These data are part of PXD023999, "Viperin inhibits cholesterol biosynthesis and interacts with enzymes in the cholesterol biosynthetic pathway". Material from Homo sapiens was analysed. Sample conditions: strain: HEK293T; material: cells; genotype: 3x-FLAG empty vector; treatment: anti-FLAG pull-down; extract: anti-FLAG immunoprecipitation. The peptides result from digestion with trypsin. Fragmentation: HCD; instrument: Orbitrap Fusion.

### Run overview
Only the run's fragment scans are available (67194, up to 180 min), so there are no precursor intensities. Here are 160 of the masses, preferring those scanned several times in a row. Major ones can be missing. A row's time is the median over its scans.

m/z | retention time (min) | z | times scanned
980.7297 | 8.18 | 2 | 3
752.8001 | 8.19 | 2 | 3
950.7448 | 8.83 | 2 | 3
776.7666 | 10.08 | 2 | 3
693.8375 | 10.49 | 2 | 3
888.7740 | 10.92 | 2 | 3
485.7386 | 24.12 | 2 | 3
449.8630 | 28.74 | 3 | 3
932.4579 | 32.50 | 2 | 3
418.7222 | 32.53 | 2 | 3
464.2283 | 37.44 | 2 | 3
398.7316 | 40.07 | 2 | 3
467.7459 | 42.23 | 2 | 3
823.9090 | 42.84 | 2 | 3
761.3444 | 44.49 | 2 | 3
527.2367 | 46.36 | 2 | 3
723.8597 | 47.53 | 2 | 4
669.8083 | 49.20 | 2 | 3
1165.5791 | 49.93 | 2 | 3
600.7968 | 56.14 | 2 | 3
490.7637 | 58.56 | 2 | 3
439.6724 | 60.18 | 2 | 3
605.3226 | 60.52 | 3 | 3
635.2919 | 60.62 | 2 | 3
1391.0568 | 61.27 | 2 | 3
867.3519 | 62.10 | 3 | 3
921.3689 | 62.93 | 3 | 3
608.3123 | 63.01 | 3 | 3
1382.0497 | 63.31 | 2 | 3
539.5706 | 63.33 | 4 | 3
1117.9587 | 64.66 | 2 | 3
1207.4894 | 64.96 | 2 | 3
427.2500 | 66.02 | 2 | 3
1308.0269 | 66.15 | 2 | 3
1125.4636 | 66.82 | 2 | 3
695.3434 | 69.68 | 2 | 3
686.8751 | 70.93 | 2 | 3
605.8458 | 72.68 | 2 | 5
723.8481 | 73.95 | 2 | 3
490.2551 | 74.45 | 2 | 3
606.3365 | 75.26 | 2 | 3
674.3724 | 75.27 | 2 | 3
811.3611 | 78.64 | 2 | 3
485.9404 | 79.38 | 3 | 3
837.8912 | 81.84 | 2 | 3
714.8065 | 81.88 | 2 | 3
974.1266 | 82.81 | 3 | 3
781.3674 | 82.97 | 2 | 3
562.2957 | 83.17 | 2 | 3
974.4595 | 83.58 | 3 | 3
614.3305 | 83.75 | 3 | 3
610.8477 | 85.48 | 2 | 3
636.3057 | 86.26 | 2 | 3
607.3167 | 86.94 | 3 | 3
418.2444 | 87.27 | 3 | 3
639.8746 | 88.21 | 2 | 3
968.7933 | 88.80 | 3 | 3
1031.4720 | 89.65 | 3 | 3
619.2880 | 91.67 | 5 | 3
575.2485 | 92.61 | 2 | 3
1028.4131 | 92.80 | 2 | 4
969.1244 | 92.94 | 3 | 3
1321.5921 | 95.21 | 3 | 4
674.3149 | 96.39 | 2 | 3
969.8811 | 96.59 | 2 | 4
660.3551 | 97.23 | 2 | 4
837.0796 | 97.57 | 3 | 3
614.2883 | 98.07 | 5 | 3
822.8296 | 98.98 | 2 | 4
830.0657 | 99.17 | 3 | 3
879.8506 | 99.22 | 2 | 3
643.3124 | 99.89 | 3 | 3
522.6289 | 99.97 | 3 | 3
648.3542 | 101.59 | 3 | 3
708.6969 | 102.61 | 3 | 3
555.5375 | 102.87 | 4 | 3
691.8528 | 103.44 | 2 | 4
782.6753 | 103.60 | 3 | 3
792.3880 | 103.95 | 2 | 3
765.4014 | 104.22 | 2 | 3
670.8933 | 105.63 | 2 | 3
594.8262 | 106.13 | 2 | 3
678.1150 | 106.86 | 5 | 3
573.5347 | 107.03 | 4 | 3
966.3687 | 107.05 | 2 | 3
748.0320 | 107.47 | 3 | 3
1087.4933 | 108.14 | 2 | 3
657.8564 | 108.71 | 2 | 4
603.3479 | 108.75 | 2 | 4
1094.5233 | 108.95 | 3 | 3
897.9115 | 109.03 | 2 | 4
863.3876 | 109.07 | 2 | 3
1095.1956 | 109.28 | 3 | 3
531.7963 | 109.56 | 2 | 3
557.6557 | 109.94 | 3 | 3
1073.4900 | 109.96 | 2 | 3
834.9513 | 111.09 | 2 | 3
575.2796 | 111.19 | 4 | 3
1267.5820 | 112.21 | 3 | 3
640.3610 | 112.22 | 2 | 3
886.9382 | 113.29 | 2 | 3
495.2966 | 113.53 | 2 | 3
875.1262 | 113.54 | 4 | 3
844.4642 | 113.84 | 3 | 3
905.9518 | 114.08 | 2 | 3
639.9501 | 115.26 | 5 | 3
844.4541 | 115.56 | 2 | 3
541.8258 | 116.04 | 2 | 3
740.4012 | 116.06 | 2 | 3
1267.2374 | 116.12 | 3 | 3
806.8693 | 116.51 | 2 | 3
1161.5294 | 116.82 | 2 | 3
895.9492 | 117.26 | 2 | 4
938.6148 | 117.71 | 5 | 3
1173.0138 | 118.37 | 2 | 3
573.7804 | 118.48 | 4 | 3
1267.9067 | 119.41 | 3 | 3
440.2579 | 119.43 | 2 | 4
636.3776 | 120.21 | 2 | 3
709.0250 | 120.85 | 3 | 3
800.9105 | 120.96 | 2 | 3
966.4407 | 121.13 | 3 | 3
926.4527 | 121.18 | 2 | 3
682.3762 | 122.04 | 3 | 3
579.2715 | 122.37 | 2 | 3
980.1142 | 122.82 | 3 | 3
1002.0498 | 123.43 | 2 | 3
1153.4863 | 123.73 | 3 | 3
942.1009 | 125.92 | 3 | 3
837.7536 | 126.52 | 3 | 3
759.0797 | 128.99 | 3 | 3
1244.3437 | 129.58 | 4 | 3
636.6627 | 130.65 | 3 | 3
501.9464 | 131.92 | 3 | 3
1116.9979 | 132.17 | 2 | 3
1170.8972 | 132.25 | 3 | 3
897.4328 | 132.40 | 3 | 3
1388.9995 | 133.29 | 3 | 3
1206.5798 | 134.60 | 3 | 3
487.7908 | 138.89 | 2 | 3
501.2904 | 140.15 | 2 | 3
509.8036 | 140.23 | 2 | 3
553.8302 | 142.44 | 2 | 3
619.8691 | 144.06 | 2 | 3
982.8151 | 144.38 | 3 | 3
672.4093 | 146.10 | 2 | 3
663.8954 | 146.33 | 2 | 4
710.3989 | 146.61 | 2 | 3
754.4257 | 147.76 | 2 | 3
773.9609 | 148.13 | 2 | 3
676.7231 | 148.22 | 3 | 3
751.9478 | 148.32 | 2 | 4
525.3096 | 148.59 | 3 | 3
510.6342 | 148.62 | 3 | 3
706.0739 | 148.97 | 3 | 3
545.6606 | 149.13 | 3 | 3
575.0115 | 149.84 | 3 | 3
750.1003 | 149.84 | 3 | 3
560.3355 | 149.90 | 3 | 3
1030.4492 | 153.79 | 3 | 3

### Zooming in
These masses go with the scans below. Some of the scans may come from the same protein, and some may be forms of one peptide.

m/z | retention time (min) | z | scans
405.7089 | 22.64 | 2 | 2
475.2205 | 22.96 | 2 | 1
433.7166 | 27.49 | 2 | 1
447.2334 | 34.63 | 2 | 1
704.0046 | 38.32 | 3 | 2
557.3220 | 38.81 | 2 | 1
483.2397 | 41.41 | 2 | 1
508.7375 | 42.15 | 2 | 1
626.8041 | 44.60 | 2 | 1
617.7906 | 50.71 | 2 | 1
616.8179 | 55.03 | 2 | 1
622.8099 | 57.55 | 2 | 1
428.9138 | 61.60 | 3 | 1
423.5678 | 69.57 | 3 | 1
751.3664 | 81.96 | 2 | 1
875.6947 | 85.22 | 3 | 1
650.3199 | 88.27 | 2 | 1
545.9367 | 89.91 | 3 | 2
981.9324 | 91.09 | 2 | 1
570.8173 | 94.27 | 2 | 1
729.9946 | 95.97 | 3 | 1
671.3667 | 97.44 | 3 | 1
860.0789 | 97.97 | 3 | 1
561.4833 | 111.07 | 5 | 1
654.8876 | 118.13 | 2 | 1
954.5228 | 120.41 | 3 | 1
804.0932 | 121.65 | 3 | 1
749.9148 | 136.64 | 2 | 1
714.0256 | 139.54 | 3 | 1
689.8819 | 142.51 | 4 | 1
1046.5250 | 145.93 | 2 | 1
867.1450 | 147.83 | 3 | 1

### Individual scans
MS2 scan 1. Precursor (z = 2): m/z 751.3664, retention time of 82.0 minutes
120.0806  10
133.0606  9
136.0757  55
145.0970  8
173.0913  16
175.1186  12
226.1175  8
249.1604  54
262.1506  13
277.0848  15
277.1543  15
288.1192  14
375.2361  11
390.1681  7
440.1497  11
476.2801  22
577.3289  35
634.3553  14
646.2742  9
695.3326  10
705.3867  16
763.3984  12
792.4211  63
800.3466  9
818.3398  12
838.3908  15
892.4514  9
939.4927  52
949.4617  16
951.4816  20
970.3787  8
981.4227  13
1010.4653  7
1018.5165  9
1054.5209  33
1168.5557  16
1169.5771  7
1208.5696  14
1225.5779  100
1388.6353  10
Identified fragments:
175.1186  y1+ +R
262.1506  y2+ +S
375.2361  y3+ +I
476.2801  y4+ +T
577.3289  y5+ +T
705.3867  y6+ +Q
792.4211  y7+ +S
939.4927  y8+ +F
1054.5209  y9+ +D
1168.5557  y10+ +N
1225.5779  y11+ +G
1388.6353  y12+ +Y
277.1543  b2+ +LY
249.1604  a2+
120.0806  imm. F
136.0757  imm. Y
Candidates, best first:
* LYGNDFSQTTISR (almost certain)
From: POU domain, class 2, transcription factor 1 (POU2F1, P14859) (or a close relative)

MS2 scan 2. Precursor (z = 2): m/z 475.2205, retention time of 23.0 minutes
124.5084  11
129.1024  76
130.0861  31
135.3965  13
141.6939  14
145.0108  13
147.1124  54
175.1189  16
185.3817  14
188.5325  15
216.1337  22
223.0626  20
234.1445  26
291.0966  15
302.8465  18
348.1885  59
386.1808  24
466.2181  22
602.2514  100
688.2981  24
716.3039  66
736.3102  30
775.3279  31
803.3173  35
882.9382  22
Identified fragments:
147.1124  y1+ +K
234.1445  y2+ +S
348.1885  y4+ +GG
736.3102  y8+
386.1808  b4+
602.2514  b6+ +TD
716.3039  b8+ +GG
803.3173  b9+ +S
129.1024  y1-H2O+
130.0861  y1-NH3+
216.1337  y2-H2O+
688.2981  a8+
775.3279  a9+
466.2181  prec-H2O++
Candidates, best first:
* GRGDTDGGSK (almost certain)
From: Inverted formin-2 (INF2, Q27J81)

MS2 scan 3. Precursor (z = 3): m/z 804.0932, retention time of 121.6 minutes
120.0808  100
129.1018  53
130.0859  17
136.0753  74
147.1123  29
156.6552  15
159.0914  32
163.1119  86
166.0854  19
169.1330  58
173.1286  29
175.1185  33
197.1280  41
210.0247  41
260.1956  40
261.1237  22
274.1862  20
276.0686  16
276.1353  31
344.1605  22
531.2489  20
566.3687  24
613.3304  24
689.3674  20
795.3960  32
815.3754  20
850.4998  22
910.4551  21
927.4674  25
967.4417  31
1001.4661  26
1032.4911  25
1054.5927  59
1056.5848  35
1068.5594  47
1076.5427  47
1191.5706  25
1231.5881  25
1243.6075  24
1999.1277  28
Identified fragments: none made
Candidates, best first: unidentified

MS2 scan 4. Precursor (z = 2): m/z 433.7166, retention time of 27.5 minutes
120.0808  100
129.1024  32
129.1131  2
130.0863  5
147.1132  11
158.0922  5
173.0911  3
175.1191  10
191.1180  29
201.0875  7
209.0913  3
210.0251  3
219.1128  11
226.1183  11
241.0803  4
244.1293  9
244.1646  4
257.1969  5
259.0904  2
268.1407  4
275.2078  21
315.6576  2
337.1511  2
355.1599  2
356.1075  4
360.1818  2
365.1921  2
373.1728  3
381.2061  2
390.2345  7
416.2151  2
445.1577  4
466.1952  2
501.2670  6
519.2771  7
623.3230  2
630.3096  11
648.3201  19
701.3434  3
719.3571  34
Identified fragments:
147.1132  y1+ +K
275.2078  y2+ +K
390.2345  y3+ +D
519.2771  y4+ +E
648.3201  y5+ +E
719.3571  y6+ +A
360.1818  y6++
219.1128  b2+ +FA
129.1024  y1-H2O+
130.0863  y1-NH3+
257.1969  y2-H2O+
501.2670  y4-H2O+
630.3096  y5-H2O+
315.6576  y5-H2O++
701.3434  y6-H2O+
191.1180  a2+
173.0911  internal AE-CO
201.0875  internal AE
241.0803  internal EE-H2O
244.1293  internal DK
259.0904  internal EE
355.1599  internal EDK-H2O
373.1728  internal EDK
445.1577  internal AEED
120.0808  imm. F
Candidates, best first:
* FAEEDKK (almost certain)
From: Endoplasmic reticulum chaperone BiP (HSPA5, P11021)

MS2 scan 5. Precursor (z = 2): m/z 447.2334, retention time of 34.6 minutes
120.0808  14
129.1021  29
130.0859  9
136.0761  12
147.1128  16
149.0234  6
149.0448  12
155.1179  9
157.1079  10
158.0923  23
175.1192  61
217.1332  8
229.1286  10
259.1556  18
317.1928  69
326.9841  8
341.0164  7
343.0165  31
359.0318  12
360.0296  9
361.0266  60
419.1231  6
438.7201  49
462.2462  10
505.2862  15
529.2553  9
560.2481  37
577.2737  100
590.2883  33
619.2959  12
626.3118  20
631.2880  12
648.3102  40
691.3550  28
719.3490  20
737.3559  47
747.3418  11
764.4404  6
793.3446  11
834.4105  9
Identified fragments:
175.1192  y1+ +R
317.1928  y3+ +AA
590.2883  y6+ +SAD
737.3559  y7+ +F
462.2462  b4+
577.2737  b5+ +D
648.3102  b6+ +A
719.3490  b7+ +A
157.1079  y1-H2O+
158.0923  y1-NH3+
229.1286  y2-NH3+
560.2481  b5-NH3+
631.2880  b6-NH3+
691.3550  a7+
438.7201  prec-NH3++
120.0808  imm. F
Candidates, best first:
* RFSADAAR (almost certain)
From: Probable ATP-dependent RNA helicase DDX52 (DDX52, Q9Y2R4)

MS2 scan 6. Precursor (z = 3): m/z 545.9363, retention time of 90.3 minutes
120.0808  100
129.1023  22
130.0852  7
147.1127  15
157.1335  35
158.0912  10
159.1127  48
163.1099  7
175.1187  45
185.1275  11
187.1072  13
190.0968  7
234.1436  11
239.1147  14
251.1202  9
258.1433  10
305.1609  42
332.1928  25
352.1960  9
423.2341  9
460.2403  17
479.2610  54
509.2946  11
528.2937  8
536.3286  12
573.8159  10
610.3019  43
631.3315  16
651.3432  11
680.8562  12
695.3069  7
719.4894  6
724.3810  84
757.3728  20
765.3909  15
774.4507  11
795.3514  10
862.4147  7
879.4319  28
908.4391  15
Identified fragments:
147.1127  y1+ +K
332.1928  y3+ +GQ
479.2610  y4+ +F
610.3019  y5+ +M
757.3728  y6+ +F
185.1275  b2+ +AI
423.2341  b4+ +TH
651.3432  b6+ +LN[Deamidated]
765.3909  b7+ +N
879.4319  b8+ +N
129.1023  y1-H2O+
130.0852  y1-NH3+
258.1433  y2-NH3+
862.4147  b8-NH3+
157.1335  a2+
239.1147  internal TH
352.1960  internal ITH
120.0808  imm. F
Candidates, best first:
* AITHLN[Deamidated]NNFMFGQK (highly likely)
* AITHLNN[Deamidated]NFMFGQK (less likely)
These differ only in where the modification sits.
From: Heterogeneous nuclear ribonucleoprotein L (HNRNPL, P14866)

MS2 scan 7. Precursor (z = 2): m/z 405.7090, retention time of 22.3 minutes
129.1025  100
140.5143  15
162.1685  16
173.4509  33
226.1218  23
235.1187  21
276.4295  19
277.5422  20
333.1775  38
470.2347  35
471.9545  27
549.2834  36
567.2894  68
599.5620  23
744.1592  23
Identified fragments:
333.1775  y3+ +GEK
470.2347  y4+ +H
567.2894  y5+ +P
129.1025  y1-H2O+
549.2834  y5-H2O+
226.1218  b2-H2O+
235.1187  internal PH
Candidates, best first:
* KDPHGEK (highly likely)
From: Death-inducer obliterator 1 (DIDO1, Q9BTC0)

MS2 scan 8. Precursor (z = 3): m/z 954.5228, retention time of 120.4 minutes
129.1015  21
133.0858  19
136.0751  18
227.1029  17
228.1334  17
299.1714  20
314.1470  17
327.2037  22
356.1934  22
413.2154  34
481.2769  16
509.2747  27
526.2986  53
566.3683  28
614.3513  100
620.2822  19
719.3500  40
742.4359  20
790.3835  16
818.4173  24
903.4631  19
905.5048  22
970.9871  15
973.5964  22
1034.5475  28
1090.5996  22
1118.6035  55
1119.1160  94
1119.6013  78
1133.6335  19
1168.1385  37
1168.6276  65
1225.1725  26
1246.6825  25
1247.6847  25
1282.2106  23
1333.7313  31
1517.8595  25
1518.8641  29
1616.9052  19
Identified fragments:
614.3513  y5+
742.4359  y6+ +K
905.5048  y7+ +Y
1034.5475  y8+ +E
1133.6335  y9+ +V
1246.6825  y10+ +L
1333.7313  y11+ +S
1517.8595  y13+ +AL
1616.9052  y14+ +V
1118.6035  y20++
1168.1385  y21++ +V
299.1714  b3+ +VAQ
413.2154  b4+ +N
526.2986  b5+ +L
129.1015  y1-H2O+
509.2747  b5-NH3+
227.1029  internal PE
228.1334  internal NL
314.1470  internal AQN
327.2037  internal NLV
356.1934  internal QNL
136.0751  imm. Y
1247.6847  y10+ isotope
1518.8641  y13+ isotope
Candidates, best first:
* VAQNLVGPDNVHVALSLVEYKPELQK with an M+1 precursor (highly likely)
From: Structural maintenance of chromosomes protein 2 (SMC2, O95347)

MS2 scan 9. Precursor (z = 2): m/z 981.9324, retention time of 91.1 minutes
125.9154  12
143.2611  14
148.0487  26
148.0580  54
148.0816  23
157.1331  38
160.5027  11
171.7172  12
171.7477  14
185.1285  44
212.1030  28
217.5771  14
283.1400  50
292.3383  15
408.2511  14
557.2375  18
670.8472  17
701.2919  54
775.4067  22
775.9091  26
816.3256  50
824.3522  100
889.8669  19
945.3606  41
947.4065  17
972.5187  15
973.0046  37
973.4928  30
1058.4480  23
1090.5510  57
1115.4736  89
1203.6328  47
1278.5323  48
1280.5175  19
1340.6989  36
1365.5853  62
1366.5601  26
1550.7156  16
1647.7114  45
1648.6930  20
Identified fragments:
557.2375  y4+
701.2919  y6+ +GS
816.3256  y7+ +D
945.3606  y8+ +E
1058.4480  y9+ +L
1115.4736  y10+ +G
1278.5323  y11+ +Y
1365.5853  y12+ +S
1647.7114  y15+ +PGQ
824.3522  y15++
889.8669  y16++ +M
185.1285  b2+ +AI
157.1331  a2+
283.1400  internal PGQ
Candidates, best first:
* AIMPGQSYGLEDGSC[Carbamidomethyl]SYK (almost certain)
From: Heterogeneous nuclear ribonucleoprotein L (HNRNPL, P14866)

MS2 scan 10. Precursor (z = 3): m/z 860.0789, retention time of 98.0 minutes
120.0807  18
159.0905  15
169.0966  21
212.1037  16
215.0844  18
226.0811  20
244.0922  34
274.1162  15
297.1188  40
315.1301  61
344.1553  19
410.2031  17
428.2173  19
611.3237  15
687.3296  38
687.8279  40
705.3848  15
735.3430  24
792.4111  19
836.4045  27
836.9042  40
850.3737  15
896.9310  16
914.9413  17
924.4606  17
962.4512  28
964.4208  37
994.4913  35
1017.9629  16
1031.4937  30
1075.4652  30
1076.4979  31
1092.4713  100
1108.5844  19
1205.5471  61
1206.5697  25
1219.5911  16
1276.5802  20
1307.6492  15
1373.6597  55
Identified fragments:
705.3848  y6+
792.4111  y7+ +S
994.4913  y9+ +AM
1307.6492  y12+ +AQ[Deamidated]L
896.9310  y17++
962.4512  y18++ +M
244.0922  b2+ +EN
315.1301  b3+ +A
428.2173  b4+ +L
1219.5911  y11-NH3+
1017.9629  y19-NH3++
226.0811  b2-H2O+
297.1188  b3-H2O+
410.2031  b4-H2O+
Candidates, best first:
* ENALVQMADGNQAQ[Deamidated]LAMSHLNGHK (about even)
* ENALVQMADGN[Deamidated]QAQLAMSHLNGHK (less likely)
These differ only in where the modification sits.
From: Polypyrimidine tract-binding protein 1 (PTBP1, P26599), if the peptide is right

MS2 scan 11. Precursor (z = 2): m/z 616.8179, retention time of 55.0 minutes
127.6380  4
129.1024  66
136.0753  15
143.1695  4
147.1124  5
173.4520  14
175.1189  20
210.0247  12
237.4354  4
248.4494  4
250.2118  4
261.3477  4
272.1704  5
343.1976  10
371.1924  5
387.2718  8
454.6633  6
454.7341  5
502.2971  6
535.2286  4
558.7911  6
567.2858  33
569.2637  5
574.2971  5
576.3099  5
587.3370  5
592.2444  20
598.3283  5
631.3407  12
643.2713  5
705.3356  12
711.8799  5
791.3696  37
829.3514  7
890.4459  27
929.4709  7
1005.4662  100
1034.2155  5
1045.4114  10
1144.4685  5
Identified fragments:
175.1189  y1+ +R
387.2718  y3+ +LV
502.2971  y4+ +D
631.3407  y5+ +E
791.3696  y6+ +C[Carbamidomethyl]
890.4459  y7+ +V
1005.4662  y8+ +D
567.2858  y9++ +K
343.1976  b3+ +VKD
Candidates, best first:
* VKDVC[Carbamidomethyl]EDLVR (almost certain)
From: DNA-directed RNA polymerase III subunit RPC2 (POLR3B, Q9NW08)

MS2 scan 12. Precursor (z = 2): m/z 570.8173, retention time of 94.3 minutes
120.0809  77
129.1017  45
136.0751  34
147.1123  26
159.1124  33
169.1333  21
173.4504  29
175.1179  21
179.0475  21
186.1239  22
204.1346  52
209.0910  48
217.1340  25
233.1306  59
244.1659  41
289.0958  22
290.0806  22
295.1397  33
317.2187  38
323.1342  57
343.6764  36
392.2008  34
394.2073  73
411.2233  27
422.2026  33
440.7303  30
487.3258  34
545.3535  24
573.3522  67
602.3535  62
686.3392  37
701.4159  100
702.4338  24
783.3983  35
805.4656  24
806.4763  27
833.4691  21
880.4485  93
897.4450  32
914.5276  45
Identified fragments:
147.1123  y1+ +K
204.1346  y2+ +G
317.2187  y3+ +I
487.3258  y5+ +GL
602.3535  y6+ +D
701.4159  y7+ +V
914.5276  y10+ +GGV
129.1017  y1-H2O+
186.1239  y2-H2O+
209.0910  b2-H2O+
323.1342  b4-H2O+
422.2026  b5-H2O+
Candidates, best first:
* EPGGVVDGLIGK (almost certain)
From: Spindlin-2A (SPIN2A, Q99865) (or a close relative)

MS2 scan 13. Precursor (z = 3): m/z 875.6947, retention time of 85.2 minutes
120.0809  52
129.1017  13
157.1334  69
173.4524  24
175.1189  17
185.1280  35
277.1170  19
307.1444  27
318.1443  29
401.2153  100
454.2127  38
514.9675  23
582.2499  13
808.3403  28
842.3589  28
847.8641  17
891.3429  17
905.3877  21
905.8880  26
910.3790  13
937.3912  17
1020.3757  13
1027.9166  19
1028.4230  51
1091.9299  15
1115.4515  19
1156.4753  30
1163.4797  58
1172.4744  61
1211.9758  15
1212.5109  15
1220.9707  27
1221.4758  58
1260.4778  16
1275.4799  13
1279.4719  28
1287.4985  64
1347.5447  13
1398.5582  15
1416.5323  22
Identified fragments:
175.1189  y1+ +R
401.2153  y3+ +PE
808.3403  y6+ +EYD
937.3912  y7+ +E
1163.4797  y9+ +PE
582.2499  y9++
847.8641  y13++
905.3877  y14++ +D
1091.9299  y17++ +EED
1156.4753  y18++ +E
1220.9707  y19++ +E
185.1280  b2+ +AL
1347.5447  b11+
1260.4778  y10-H2O+
1211.9758  y19-H2O++
157.1334  a2+
905.8880  y14++ isotope
1221.4758  y19++ isotope
Candidates, best first:
* ALEEEEDDRPYDPEEEYDPER (almost certain)
From: Death-inducer obliterator 1 (DIDO1, Q9BTC0)
Further peaks fit a co-eluting peptide: TSFEDGSGEC[Carbamidomethyl]EVFC[Carbamidomethyl]K, 2+, precursor 876.35. Ions: y2+ 307.1444, y3+ 454.2127, y9+ 1115.4515, y10+ 1172.4744, y11+ 1287.4985, y12+ 1416.5323

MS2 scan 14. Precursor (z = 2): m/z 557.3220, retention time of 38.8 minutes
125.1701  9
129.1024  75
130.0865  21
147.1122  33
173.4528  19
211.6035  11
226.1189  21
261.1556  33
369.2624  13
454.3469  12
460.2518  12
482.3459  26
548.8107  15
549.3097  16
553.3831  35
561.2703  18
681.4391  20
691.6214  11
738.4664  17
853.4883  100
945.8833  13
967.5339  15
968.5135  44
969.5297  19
Identified fragments:
147.1122  y1+ +K
261.1556  y2+ +N
561.2703  y5+ +QGD
369.2624  b3+ +RVI
482.3459  b4+ +L
553.3831  b5+ +A
681.4391  b6+ +Q
738.4664  b7+ +G
853.4883  b8+ +D
967.5339  b9+ +N
129.1024  y1-H2O+
130.0865  y1-NH3+
548.8107  prec-NH3++
549.3097  prec-NH3++ isotope
Candidates, best first:
* RVILAQGDNK (almost certain)
From: DNA-directed RNA polymerase III subunit RPC2 (POLR3B, Q9NW08)

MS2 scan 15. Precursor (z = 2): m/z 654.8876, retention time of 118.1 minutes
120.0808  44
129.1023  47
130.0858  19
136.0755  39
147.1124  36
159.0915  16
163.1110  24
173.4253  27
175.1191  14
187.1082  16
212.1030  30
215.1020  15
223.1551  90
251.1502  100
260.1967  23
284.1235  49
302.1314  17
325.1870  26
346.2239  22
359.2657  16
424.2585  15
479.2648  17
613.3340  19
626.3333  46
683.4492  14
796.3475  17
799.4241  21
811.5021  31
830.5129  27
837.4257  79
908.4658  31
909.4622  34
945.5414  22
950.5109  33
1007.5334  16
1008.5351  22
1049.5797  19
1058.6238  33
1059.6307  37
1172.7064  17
Identified fragments:
147.1124  y1+ +K
260.1967  y2+ +I
359.2657  y3+ +V
683.4492  y6+ +PNI
830.5129  y7+ +F
945.5414  y8+ +D
1058.6238  y9+ +L
251.1502  b2+ +HL
479.2648  b4+ +LD
626.3333  b5+ +F
837.4257  b7+ +PN
950.5109  b8+ +I
1049.5797  b9+ +V
129.1023  y1-H2O+
130.0858  y1-NH3+
346.2239  b3-H2O+
223.1551  a2+
212.1030  internal PN
325.1870  internal PNI
424.2585  internal PNIV
120.0808  imm. F
1059.6307  y9+ isotope
Candidates, best first:
* HLLDFPNIVIK (almost certain)
From: Pre-mRNA-processing-splicing factor 8 (PRPF8, Q6P2Q9)

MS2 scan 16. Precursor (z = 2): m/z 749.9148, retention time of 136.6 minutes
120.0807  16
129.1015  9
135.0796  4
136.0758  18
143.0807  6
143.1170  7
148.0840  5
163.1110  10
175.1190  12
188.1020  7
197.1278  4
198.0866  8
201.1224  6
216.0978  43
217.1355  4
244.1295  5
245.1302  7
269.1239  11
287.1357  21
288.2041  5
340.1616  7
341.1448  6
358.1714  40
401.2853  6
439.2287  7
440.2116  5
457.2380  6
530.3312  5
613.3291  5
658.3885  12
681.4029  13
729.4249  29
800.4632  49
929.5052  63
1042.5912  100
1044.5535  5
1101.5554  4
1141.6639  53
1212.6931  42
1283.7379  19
Identified fragments:
175.1190  y1+ +R
288.2041  y2+ +L
401.2853  y3+ +L
530.3312  y4+ +E
658.3885  y5+ +Q
729.4249  y6+ +A
800.4632  y7+ +A
929.5052  y8+ +E
1042.5912  y9+ +L
1141.6639  y10+ +V
1212.6931  y11+ +A
1283.7379  y12+ +A
216.0978  b2+ +NT
287.1357  b3+ +A
358.1714  b4+ +A
457.2380  b5+ +V
198.0866  b2-H2O+
269.1239  b3-H2O+
340.1616  b4-H2O+
341.1448  b4-NH3+
439.2287  b5-H2O+
440.2116  b5-NH3+
188.1020  a2+
143.0807  internal AA
244.1295  internal TAA
Candidates, best first:
* NTAAVLEAAQELLR (almost certain)
From: ATPase family gene 2 protein homolog B (AFG2B, Q9BVQ7)

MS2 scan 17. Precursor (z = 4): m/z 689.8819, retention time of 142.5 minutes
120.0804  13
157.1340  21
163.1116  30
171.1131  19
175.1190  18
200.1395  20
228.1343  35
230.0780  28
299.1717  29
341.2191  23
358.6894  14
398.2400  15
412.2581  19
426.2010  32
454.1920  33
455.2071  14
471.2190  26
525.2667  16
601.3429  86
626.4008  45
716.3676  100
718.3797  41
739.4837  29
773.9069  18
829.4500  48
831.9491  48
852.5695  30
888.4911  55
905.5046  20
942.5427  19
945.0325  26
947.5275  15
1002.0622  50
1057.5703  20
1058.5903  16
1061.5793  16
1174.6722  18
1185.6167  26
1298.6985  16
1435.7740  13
Identified fragments:
175.1190  y1+ +R
601.3429  y6+
716.3676  y7+ +N[Deamidated]
358.6894  y7++
829.4500  y8+ +L
942.5427  y9+ +I
1057.5703  y10+ +D
1185.6167  y11+ +Q
1298.6985  y12+ +I
1435.7740  y13+ +H
718.3797  y13++
831.9491  y15++ +VQ
888.4911  y16++ +I
945.0325  y17++ +L
1002.0622  y18++ +N
1058.5903  y19++ +I
471.2190  b5+
773.9069  y14-NH3++
454.1920  b5-NH3+
171.1131  internal VA
200.1395  internal NL-CO
228.1343  internal NL
230.0780  internal DN
299.1717  internal AIN
341.2191  internal INL
398.2400  internal NLVA
412.2581  internal AINL
Candidates, best first:
* GADNLVAINLIVQHIQDILN[Deamidated]GGPSKR (almost certain)
From: Uridine-cytidine kinase 2 (UCK2, Q9BZX2)

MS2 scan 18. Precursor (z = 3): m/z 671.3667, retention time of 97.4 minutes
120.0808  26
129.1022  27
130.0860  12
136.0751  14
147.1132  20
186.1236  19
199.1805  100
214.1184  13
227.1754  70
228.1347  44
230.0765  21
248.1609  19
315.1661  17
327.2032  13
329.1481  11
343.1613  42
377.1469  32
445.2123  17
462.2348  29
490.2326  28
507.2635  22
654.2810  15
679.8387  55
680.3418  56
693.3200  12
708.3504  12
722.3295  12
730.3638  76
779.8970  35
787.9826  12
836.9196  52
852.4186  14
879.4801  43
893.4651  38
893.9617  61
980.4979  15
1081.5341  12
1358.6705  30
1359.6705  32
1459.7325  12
Identified fragments:
147.1132  y1+ +K
248.1609  y2+ +T
507.2635  y4+ +QM
693.3200  y6+ +AD
1358.6705  y12+
679.8387  y12++
1459.7325  y13+ +T
730.3638  y13++
779.8970  y14++ +V
836.9196  y15++ +N
893.4651  y16++ +L
227.1754  b2+ +LL
129.1022  y1-H2O+
130.0860  y1-NH3+
490.2326  y4-NH3+
199.1805  a2+
186.1236  internal NV-CO
214.1184  internal NV
228.1347  internal LN
315.1661  internal NVT
327.2032  internal LNV
680.3418  y12++ isotope
893.9617  y16++ isotope
1359.6705  y12+ isotope
Candidates, best first:
* LLLNVTPTVRPDADQMTK (almost certain)
From: SCY1-like protein 2 (SCYL2, Q6P3W7)

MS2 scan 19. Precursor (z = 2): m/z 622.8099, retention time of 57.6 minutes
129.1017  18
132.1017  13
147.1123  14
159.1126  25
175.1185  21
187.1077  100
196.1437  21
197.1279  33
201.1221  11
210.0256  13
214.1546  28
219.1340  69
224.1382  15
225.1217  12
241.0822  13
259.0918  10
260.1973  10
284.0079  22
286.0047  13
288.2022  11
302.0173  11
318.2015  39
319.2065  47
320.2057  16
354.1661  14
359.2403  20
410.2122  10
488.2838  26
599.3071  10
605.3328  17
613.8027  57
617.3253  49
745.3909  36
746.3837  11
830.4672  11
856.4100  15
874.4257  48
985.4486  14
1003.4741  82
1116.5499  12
Identified fragments:
175.1185  y1+ +R
288.2022  y2+ +L
359.2403  y3+ +A
488.2838  y4+ +E
617.3253  y5+ +E
745.3909  y6+ +Q
874.4257  y7+ +E
1003.4741  y8+ +E
1116.5499  y9+ +L
599.3071  y5-H2O+
856.4100  y7-H2O+
985.4486  y8-H2O+
224.1382  b2-H2O+
225.1217  b2-NH3+
354.1661  b3-NH3+
214.1546  a2+
613.8027  prec-H2O++
241.0822  internal EE-H2O
259.0918  internal EE
Candidates, best first:
* QLEEQEEALR (almost certain)
From: Death-inducer obliterator 1 (DIDO1, Q9BTC0)

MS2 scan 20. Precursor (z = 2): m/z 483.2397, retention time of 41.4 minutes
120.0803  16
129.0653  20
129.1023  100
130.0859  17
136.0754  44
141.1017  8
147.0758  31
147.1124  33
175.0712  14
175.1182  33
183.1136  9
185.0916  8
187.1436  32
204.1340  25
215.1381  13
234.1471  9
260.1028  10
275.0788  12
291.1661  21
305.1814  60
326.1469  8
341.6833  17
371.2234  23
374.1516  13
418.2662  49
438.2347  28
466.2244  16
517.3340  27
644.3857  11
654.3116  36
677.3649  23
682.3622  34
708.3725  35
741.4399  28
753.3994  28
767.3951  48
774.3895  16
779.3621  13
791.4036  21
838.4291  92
Identified fragments:
147.1124  y1+ +K
204.1340  y2+ +G
305.1814  y3+ +T
418.2662  y4+ +L
517.3340  y5+ +V
677.3649  y6+ +C[Carbamidomethyl]
791.4036  y7+ +N
175.0712  b2+ +SS
129.1023  y1-H2O+
130.0859  y1-NH3+
147.0758  a2+
374.1516  internal NC[Carbamidomethyl]V
Candidates, best first:
* SSNC[Carbamidomethyl]VLTGK (almost certain)
From: DNA-directed RNA polymerase III subunit RPC2 (POLR3B, Q9NW08)

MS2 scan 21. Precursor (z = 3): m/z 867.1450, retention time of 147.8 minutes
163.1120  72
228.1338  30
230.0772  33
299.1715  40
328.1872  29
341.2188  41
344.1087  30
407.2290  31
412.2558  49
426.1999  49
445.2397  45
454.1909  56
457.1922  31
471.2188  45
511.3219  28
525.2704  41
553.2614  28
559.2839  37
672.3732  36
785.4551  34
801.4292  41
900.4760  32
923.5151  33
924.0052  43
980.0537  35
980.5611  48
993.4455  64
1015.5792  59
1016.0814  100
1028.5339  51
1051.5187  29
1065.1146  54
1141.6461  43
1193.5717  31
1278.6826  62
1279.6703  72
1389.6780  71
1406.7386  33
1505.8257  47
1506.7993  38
Relative to scan 17, the neutral mass is about 157.09 Da lighter. Shared peaks include scan 17's b5+. Moved by the same mass: that scan's y7+ to 559.2839 (y6+ here), y8+ to 672.3732 (y7+ here), y9+ to 785.4551 (y8+ here), y10+ to 900.4760 (y9+ here), y11+ to 1028.5339 (y10+ here).
Identified fragments:
445.2397  y5+
559.2839  y6+ +N
672.3732  y7+ +L
785.4551  y8+ +I
900.4760  y9+ +D
1028.5339  y10+ +Q
1278.6826  y12+ +HI
1406.7386  y13+ +Q
1505.8257  y14+ +V
923.5151  y17++ +NLI
980.0537  y18++ +I
1015.5792  y19++ +A
1065.1146  y20++ +V
471.2188  b5+
801.4292  y15-NH3++
454.1909  b5-NH3+
553.2614  b6-NH3+
228.1338  internal NL
230.0772  internal DN
299.1715  internal AIN
341.2188  internal INL
412.2558  internal AINL
980.5611  y18++ isotope
1016.0814  y19++ isotope
Candidates, best first:
* GADNLVAINLIVQHIQDILNGGPSK (almost certain)
From: Uridine-cytidine kinase 2 (UCK2, Q9BZX2)

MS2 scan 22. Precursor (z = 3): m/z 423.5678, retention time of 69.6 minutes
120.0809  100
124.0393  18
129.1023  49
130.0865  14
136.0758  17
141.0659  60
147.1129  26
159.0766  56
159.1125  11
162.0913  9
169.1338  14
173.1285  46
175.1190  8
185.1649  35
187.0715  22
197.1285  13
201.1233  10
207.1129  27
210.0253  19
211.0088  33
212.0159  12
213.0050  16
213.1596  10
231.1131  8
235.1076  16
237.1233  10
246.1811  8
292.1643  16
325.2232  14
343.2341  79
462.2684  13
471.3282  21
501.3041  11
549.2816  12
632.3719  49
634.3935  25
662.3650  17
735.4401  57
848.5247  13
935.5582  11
Identified fragments:
147.1129  y1+ +K
246.1811  y2+ +V
343.2341  y3+ +P
471.3282  y4+ +K
634.3935  y5+ +Y
735.4401  y6+ +T
848.5247  y7+ +I
935.5582  y8+ +S
187.0715  b2+ +GE
129.1023  y1-H2O+
130.0865  y1-NH3+
325.2232  y3-H2O+
159.0766  a2+
169.1338  internal PV-CO
173.1285  internal SI-CO
197.1285  internal PV
201.1233  internal SI
207.1129  internal FS-CO
235.1076  internal FS
292.1643  internal YK
120.0809  imm. F
136.0758  imm. Y
Candidates, best first:
* GEFSITYKPVK (almost certain)
From: Small ribosomal subunit protein uS19 (RPS15, P62841)

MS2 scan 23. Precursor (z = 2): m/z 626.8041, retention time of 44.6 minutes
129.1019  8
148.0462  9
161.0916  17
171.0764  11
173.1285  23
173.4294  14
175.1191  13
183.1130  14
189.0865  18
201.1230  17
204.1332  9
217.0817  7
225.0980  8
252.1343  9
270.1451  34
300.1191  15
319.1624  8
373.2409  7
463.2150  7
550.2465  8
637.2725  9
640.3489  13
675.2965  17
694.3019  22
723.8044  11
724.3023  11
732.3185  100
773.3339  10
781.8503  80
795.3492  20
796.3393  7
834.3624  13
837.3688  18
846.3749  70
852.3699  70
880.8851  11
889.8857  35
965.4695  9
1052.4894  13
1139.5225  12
Identified fragments:
204.1332  y2+ +GK
319.1624  y3+ +N[Deamidated]
463.2150  y5+ +SG
550.2465  y6+ +S
637.2725  y7+ +S
694.3019  y8+ +G
795.3492  y9+ +T
852.3699  y10+ +G
965.4695  y11+ +L
1052.4894  y12+ +S
1139.5225  y13+ +S
201.1230  b2+ +LS
129.1019  y1-H2O+
834.3624  y10-H2O+
183.1130  b2-H2O+
270.1451  b3-H2O+
173.1285  a2+
Candidates, best first:
* LSSLGTGSSSGN[Deamidated]GK (almost certain)
From: E2F-associated phosphoprotein (EAPP, Q56P03)

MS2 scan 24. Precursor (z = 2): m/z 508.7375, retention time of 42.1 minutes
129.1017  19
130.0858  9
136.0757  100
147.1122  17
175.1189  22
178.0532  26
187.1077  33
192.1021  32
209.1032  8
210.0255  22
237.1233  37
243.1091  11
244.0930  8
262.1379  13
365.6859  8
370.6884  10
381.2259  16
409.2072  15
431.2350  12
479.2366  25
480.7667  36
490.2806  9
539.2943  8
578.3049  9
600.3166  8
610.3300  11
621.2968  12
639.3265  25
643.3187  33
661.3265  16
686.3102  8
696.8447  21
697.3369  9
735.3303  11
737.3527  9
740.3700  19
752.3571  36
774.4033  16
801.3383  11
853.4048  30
Identified fragments:
147.1122  y1+ +K
262.1379  y2+ +D
409.2072  y3+ +F
752.3571  y6+ +NQT
853.4048  y7+ +T
129.1017  y1-H2O+
130.0858  y1-NH3+
735.3303  y6-NH3+
237.1233  a2+
136.0757  imm. Y
Candidates, best first:
* YTNQTFDK (almost certain)
From: DNA-directed RNA polymerase III subunit RPC2 (POLR3B, Q9NW08)

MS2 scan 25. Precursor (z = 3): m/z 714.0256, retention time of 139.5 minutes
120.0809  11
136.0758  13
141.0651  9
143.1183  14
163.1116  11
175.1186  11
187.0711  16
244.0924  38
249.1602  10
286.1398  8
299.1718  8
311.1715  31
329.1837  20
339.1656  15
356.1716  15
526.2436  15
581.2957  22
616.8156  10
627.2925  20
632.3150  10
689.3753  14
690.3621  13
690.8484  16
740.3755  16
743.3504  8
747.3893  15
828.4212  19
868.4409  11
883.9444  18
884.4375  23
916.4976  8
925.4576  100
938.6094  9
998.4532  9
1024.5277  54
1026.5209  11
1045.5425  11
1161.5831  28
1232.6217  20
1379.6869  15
Identified fragments:
175.1186  y1+ +R
526.2436  y4+ +GMY
627.2925  y5+ +T
740.3755  y6+ +L
868.4409  y7+ +Q
925.4576  y8+ +G
1024.5277  y9+ +V
1161.5831  y10+ +H
581.2957  y10++
1232.6217  y11+ +A
616.8156  y11++
1379.6869  y12+ +F
828.4212  y14++ +YI
187.0711  b2+ +AD
244.0924  b3+ +G
883.9444  y15-NH3++
339.1656  b4-H2O+
286.1398  internal DGL
299.1718  internal GLQ
356.1716  internal FAH
120.0809  imm. F
136.0758  imm. Y
Candidates, best first:
* ADGLQYIFAHVGQLTGMYR (almost certain)
From: Pre-mRNA-processing-splicing factor 8 (PRPF8, Q6P2Q9)

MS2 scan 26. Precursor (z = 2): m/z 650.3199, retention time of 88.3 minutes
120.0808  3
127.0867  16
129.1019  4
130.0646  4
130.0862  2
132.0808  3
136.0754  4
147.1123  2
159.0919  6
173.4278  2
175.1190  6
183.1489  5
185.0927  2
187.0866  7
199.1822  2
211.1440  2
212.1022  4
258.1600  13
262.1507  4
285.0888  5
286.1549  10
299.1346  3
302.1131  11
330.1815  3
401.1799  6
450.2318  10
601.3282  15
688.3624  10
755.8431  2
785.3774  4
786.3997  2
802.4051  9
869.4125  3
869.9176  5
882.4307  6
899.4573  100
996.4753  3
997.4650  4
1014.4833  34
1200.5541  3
Identified fragments:
175.1190  y1+ +R
601.3282  y5+
688.3624  y6+ +S
802.4051  y7+ +N
899.4573  y8+ +P
450.2318  y8++
1014.4833  y9+ +D
1200.5541  y10+ +W
286.1549  b2+ +VW
401.1799  b3+ +D
785.3774  y7-NH3+
882.4307  y8-NH3+
996.4753  y9-H2O+
997.4650  y9-NH3+
258.1600  a2+
183.1489  internal PL-CO
185.0927  internal SP
211.1440  internal PL
212.1022  internal PN
299.1346  internal PNS
302.1131  internal WD
159.0919  imm. W
Candidates, best first:
* VWDPNSPLTDR (almost certain)
From: Metastasis-associated protein MTA3 (MTA3, Q9BTC8)

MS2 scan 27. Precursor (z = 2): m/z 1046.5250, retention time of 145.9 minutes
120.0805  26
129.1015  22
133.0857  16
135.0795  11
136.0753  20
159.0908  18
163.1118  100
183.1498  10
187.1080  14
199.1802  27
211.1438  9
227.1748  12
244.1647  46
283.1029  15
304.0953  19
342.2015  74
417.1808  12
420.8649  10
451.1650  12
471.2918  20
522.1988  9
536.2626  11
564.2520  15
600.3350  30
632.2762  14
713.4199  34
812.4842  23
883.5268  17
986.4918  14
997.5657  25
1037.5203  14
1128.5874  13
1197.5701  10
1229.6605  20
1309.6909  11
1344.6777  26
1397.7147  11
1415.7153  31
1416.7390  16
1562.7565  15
Identified fragments:
244.1647  y2+ +PK
471.2918  y4+ +NL
600.3350  y5+ +E
713.4199  y6+ +I
812.4842  y7+ +V
883.5268  y8+ +A
997.5657  y9+ +N
1229.6605  y11+ +TM
1344.6777  y12+ +D
1415.7153  y13+ +A
227.1748  b2+ +IL
342.2015  b3+ +D
129.1015  y1-H2O+
1397.7147  y13-H2O+
199.1802  a2+
1037.5203  prec-H2O++
183.1498  internal LP-CO
211.1438  internal LP
304.0953  internal DMG
417.1808  internal LDMG
451.1650  internal DMGF
120.0805  imm. F
Candidates, best first:
* ILDMGFADTMNAVIENLPK (almost certain)
From: Probable ATP-dependent RNA helicase DDX10 (DDX10, Q13206)

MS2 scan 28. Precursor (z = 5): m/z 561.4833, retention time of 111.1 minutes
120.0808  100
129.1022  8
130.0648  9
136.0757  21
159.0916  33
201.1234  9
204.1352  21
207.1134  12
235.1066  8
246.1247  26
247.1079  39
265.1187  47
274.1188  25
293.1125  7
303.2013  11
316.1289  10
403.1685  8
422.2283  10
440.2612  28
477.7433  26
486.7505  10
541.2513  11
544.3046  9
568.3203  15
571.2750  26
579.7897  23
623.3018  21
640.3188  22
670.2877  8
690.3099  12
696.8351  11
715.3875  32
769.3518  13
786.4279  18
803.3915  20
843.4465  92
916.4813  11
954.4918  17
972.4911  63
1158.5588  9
Identified fragments: none made
Candidates, best first: no reliable match

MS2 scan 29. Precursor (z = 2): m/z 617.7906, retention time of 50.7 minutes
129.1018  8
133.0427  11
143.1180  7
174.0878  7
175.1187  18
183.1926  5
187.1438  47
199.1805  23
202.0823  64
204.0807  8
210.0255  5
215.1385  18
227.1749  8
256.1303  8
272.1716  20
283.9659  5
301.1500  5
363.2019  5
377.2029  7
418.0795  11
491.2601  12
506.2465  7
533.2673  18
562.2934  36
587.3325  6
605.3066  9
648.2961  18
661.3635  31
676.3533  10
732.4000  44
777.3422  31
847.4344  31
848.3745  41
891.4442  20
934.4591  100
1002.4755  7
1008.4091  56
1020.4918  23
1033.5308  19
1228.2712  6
Identified fragments:
175.1187  y1+ +R
533.2673  y4+ +EQT
648.2961  y5+ +D
777.3422  y6+ +E
848.3745  y7+ +A
1008.4091  y8+ +C[Carbamidomethyl]
227.1749  b2+ +LL
199.1805  a2+
133.0427  imm. C(cam)
Candidates, best first:
* LLC[Carbamidomethyl]AEDEQTR (almost certain)
From: Growth factor receptor-bound protein 10 (GRB10, Q13322)

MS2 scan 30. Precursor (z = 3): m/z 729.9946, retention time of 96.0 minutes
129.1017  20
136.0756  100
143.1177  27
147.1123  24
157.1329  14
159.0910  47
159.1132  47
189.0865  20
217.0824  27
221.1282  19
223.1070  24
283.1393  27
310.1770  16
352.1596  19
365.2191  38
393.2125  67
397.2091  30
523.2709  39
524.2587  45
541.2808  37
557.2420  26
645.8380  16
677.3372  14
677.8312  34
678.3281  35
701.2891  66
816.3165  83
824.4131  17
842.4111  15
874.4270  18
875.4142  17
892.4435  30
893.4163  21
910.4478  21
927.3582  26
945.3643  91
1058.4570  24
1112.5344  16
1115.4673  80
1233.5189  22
Against scan 9, the neutral mass is about 225.11 Da heavier. Recurring here: scan 9's y4+, y6+, y7+, y8+, y9+ and y10+.
Identified fragments:
147.1123  y1+ +K
310.1770  y2+ +Y
397.2091  y3+ +S
557.2420  y4+ +C[Carbamidomethyl]
701.2891  y6+ +GS
816.3165  y7+ +D
945.3643  y8+ +E
1058.4570  y9+ +L
1115.4673  y10+ +G
541.2808  b5+
910.4478  b9+
129.1017  y1-H2O+
927.3582  y8-H2O+
393.2125  b4-NH3+
523.2709  b5-H2O+
524.2587  b5-NH3+
677.3372  b7-H2O+
678.3281  b7-NH3+
892.4435  b9-H2O+
893.4163  b9-NH3+
1112.5344  b11-H2O+
283.1393  internal PGQ
136.0756  imm. Y
Candidates, best first:
* QPAIMPGQSYGLEDGSC[Carbamidomethyl]SYK (almost certain)
From: Heterogeneous nuclear ribonucleoprotein L (HNRNPL, P14866)

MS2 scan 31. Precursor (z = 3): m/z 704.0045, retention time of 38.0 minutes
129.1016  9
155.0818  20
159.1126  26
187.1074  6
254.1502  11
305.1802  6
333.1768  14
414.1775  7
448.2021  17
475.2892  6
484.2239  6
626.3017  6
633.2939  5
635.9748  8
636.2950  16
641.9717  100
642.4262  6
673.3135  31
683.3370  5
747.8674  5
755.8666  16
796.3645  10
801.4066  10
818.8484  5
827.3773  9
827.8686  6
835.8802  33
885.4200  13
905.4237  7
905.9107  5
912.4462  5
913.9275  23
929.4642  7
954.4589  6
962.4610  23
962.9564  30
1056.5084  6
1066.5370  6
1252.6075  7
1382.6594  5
Identified fragments:
333.1768  y3+ +GEK
448.2021  y4+ +N[Deamidated]
673.3135  y6+ +PQ
801.4066  y7+ +K
929.4642  y8+ +Q
1066.5370  y9+ +H
1382.6594  y12+ +SQT
755.8666  y14++ +GA
835.8802  y15++ +C[Carbamidomethyl]
885.4200  y16++ +V
913.9275  y17++ +G
962.4610  y18++ +P
641.9717  y18+++
187.1074  b2+ +SV
129.1016  y1-H2O+
912.4462  y8-NH3+
827.3773  y15-NH3++
905.4237  y17-NH3++
159.1126  a2+
155.0818  internal PG
254.1502  internal VPG
414.1775  internal PGVC[Carbamidomethyl]
962.9564  y18++ isotope
Candidates, best first:
* SVPGVC[Carbamidomethyl]GASQTHQKPQN[Deamidated]GEK (almost certain)
From: Probable ATP-dependent RNA helicase DDX52 (DDX52, Q9Y2R4)

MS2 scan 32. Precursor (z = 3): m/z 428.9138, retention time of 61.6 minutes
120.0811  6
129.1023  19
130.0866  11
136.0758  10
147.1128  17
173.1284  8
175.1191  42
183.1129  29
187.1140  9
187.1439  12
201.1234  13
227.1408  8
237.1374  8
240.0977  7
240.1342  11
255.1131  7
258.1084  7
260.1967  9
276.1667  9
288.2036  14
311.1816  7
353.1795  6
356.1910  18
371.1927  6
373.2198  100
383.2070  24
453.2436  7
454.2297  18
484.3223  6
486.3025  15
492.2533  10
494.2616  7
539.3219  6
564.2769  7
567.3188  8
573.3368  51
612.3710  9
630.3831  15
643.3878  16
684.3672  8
Identified fragments:
175.1191  y1+ +R
276.1667  y2+ +T
373.2198  y3+ +P
187.1140  y3++
486.3025  y4+ +L
573.3368  y5+ +S
356.1910  y3-NH3+
684.3672  y6-NH3+
240.1342  b2-NH3+
120.0811  b2-H2O++
453.2436  b4-H2O+
454.2297  b4-NH3+
567.3188  b5-NH3+
173.1284  internal SL-CO
183.1129  internal SL-H2O
201.1234  internal SL
Candidates, best first:
* QKVDLQSLPTR (almost certain)
From: Protein dpy-30 homolog (DPY30, Q9C005)

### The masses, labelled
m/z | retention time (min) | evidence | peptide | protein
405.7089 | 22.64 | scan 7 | KDPHGEK | DIDO1
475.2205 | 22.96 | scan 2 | GRGDTDGGSK | INF2
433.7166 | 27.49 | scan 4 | FAEEDKK | HSPA5
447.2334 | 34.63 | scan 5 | RFSADAAR | DDX52
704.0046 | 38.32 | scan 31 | SVPGVC[Carbamidomethyl]GASQTHQKPQN[Deamidated]GEK | DDX52
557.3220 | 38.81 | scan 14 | RVILAQGDNK | POLR3B
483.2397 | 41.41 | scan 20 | SSNC[Carbamidomethyl]VLTGK | POLR3B
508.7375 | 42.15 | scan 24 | YTNQTFDK | POLR3B
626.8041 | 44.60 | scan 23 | LSSLGTGSSSGN[Deamidated]GK | EAPP
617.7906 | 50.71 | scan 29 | LLC[Carbamidomethyl]AEDEQTR | GRB10
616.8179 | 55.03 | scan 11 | VKDVC[Carbamidomethyl]EDLVR | POLR3B
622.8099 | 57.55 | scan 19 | QLEEQEEALR | DIDO1
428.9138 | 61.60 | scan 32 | QKVDLQSLPTR | DPY30
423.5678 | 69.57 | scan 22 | GEFSITYKPVK | RPS15
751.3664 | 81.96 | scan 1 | LYGNDFSQTTISR | POU2F1 (or a close relative)
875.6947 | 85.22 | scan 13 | ALEEEEDDRPYDPEEEYDPER | DIDO1
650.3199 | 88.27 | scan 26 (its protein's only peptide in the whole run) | VWDPNSPLTDR | MTA3 (rests on one peptide)
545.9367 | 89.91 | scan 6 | AITHLN[Deamidated]NNFMFGQK (site uncertain) | HNRNPL
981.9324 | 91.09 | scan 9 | AIMPGQSYGLEDGSC[Carbamidomethyl]SYK | HNRNPL
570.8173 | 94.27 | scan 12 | EPGGVVDGLIGK | SPIN2A (or a close relative)
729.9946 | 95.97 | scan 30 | QPAIMPGQSYGLEDGSC[Carbamidomethyl]SYK | HNRNPL
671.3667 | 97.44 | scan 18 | LLLNVTPTVRPDADQMTK | SCYL2
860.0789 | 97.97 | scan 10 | ENALVQMADGNQAQ[Deamidated]LAMSHLNGHK (uncertain) | PTBP1, if the peptide is right
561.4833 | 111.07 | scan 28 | not assigned | -
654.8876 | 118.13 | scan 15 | HLLDFPNIVIK | PRPF8
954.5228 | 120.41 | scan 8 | VAQNLVGPDNVHVALSLVEYKPELQK with an M+1 precursor | SMC2
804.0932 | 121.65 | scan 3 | not assigned | -
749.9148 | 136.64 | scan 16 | NTAAVLEAAQELLR | AFG2B
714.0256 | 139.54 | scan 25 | ADGLQYIFAHVGQLTGMYR | PRPF8
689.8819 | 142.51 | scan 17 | GADNLVAINLIVQHIQDILN[Deamidated]GGPSKR | UCK2
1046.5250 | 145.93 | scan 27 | ILDMGFADTMNAVIENLPK | DDX10
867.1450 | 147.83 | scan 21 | GADNLVAINLIVQHIQDILNGGPSK | UCK2

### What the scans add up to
- Scans 5 and 31: 2 peptides of Probable ATP-dependent RNA helicase DDX52 (DDX52, Q9Y2R4). These scans cover residues 20-27 and 54-73 of its 599 residues.
- Scans 6, 9 and 30: 3 peptides of Heterogeneous nuclear ribonucleoprotein L (HNRNPL, P14866). These scans cover residues 435-448 and 456-475 of its 589 residues.
- Scans 7, 13 and 19: 3 peptides of Death-inducer obliterator 1 (DIDO1, Q9BTC0). These scans cover residues 1375-1395, 1492-1501 and 1846-1852 of its 2240 residues.
- Scans 11, 14, 20 and 24: 4 peptides of DNA-directed RNA polymerase III subunit RPC2 (POLR3B, Q9NW08). These scans cover residues 142-150, 341-350, 782-789 and 969-978 of its 1133 residues.
- Scans 15 and 25: 2 peptides of Pre-mRNA-processing-splicing factor 8 (PRPF8, Q6P2Q9). These scans cover residues 575-593 and 1875-1885 of its 2335 residues.
- Scans 17 and 21: 2 peptides of Uridine-cytidine kinase 2 (UCK2, Q9BZX2). These scans cover residues 211-236 of its 261 residues.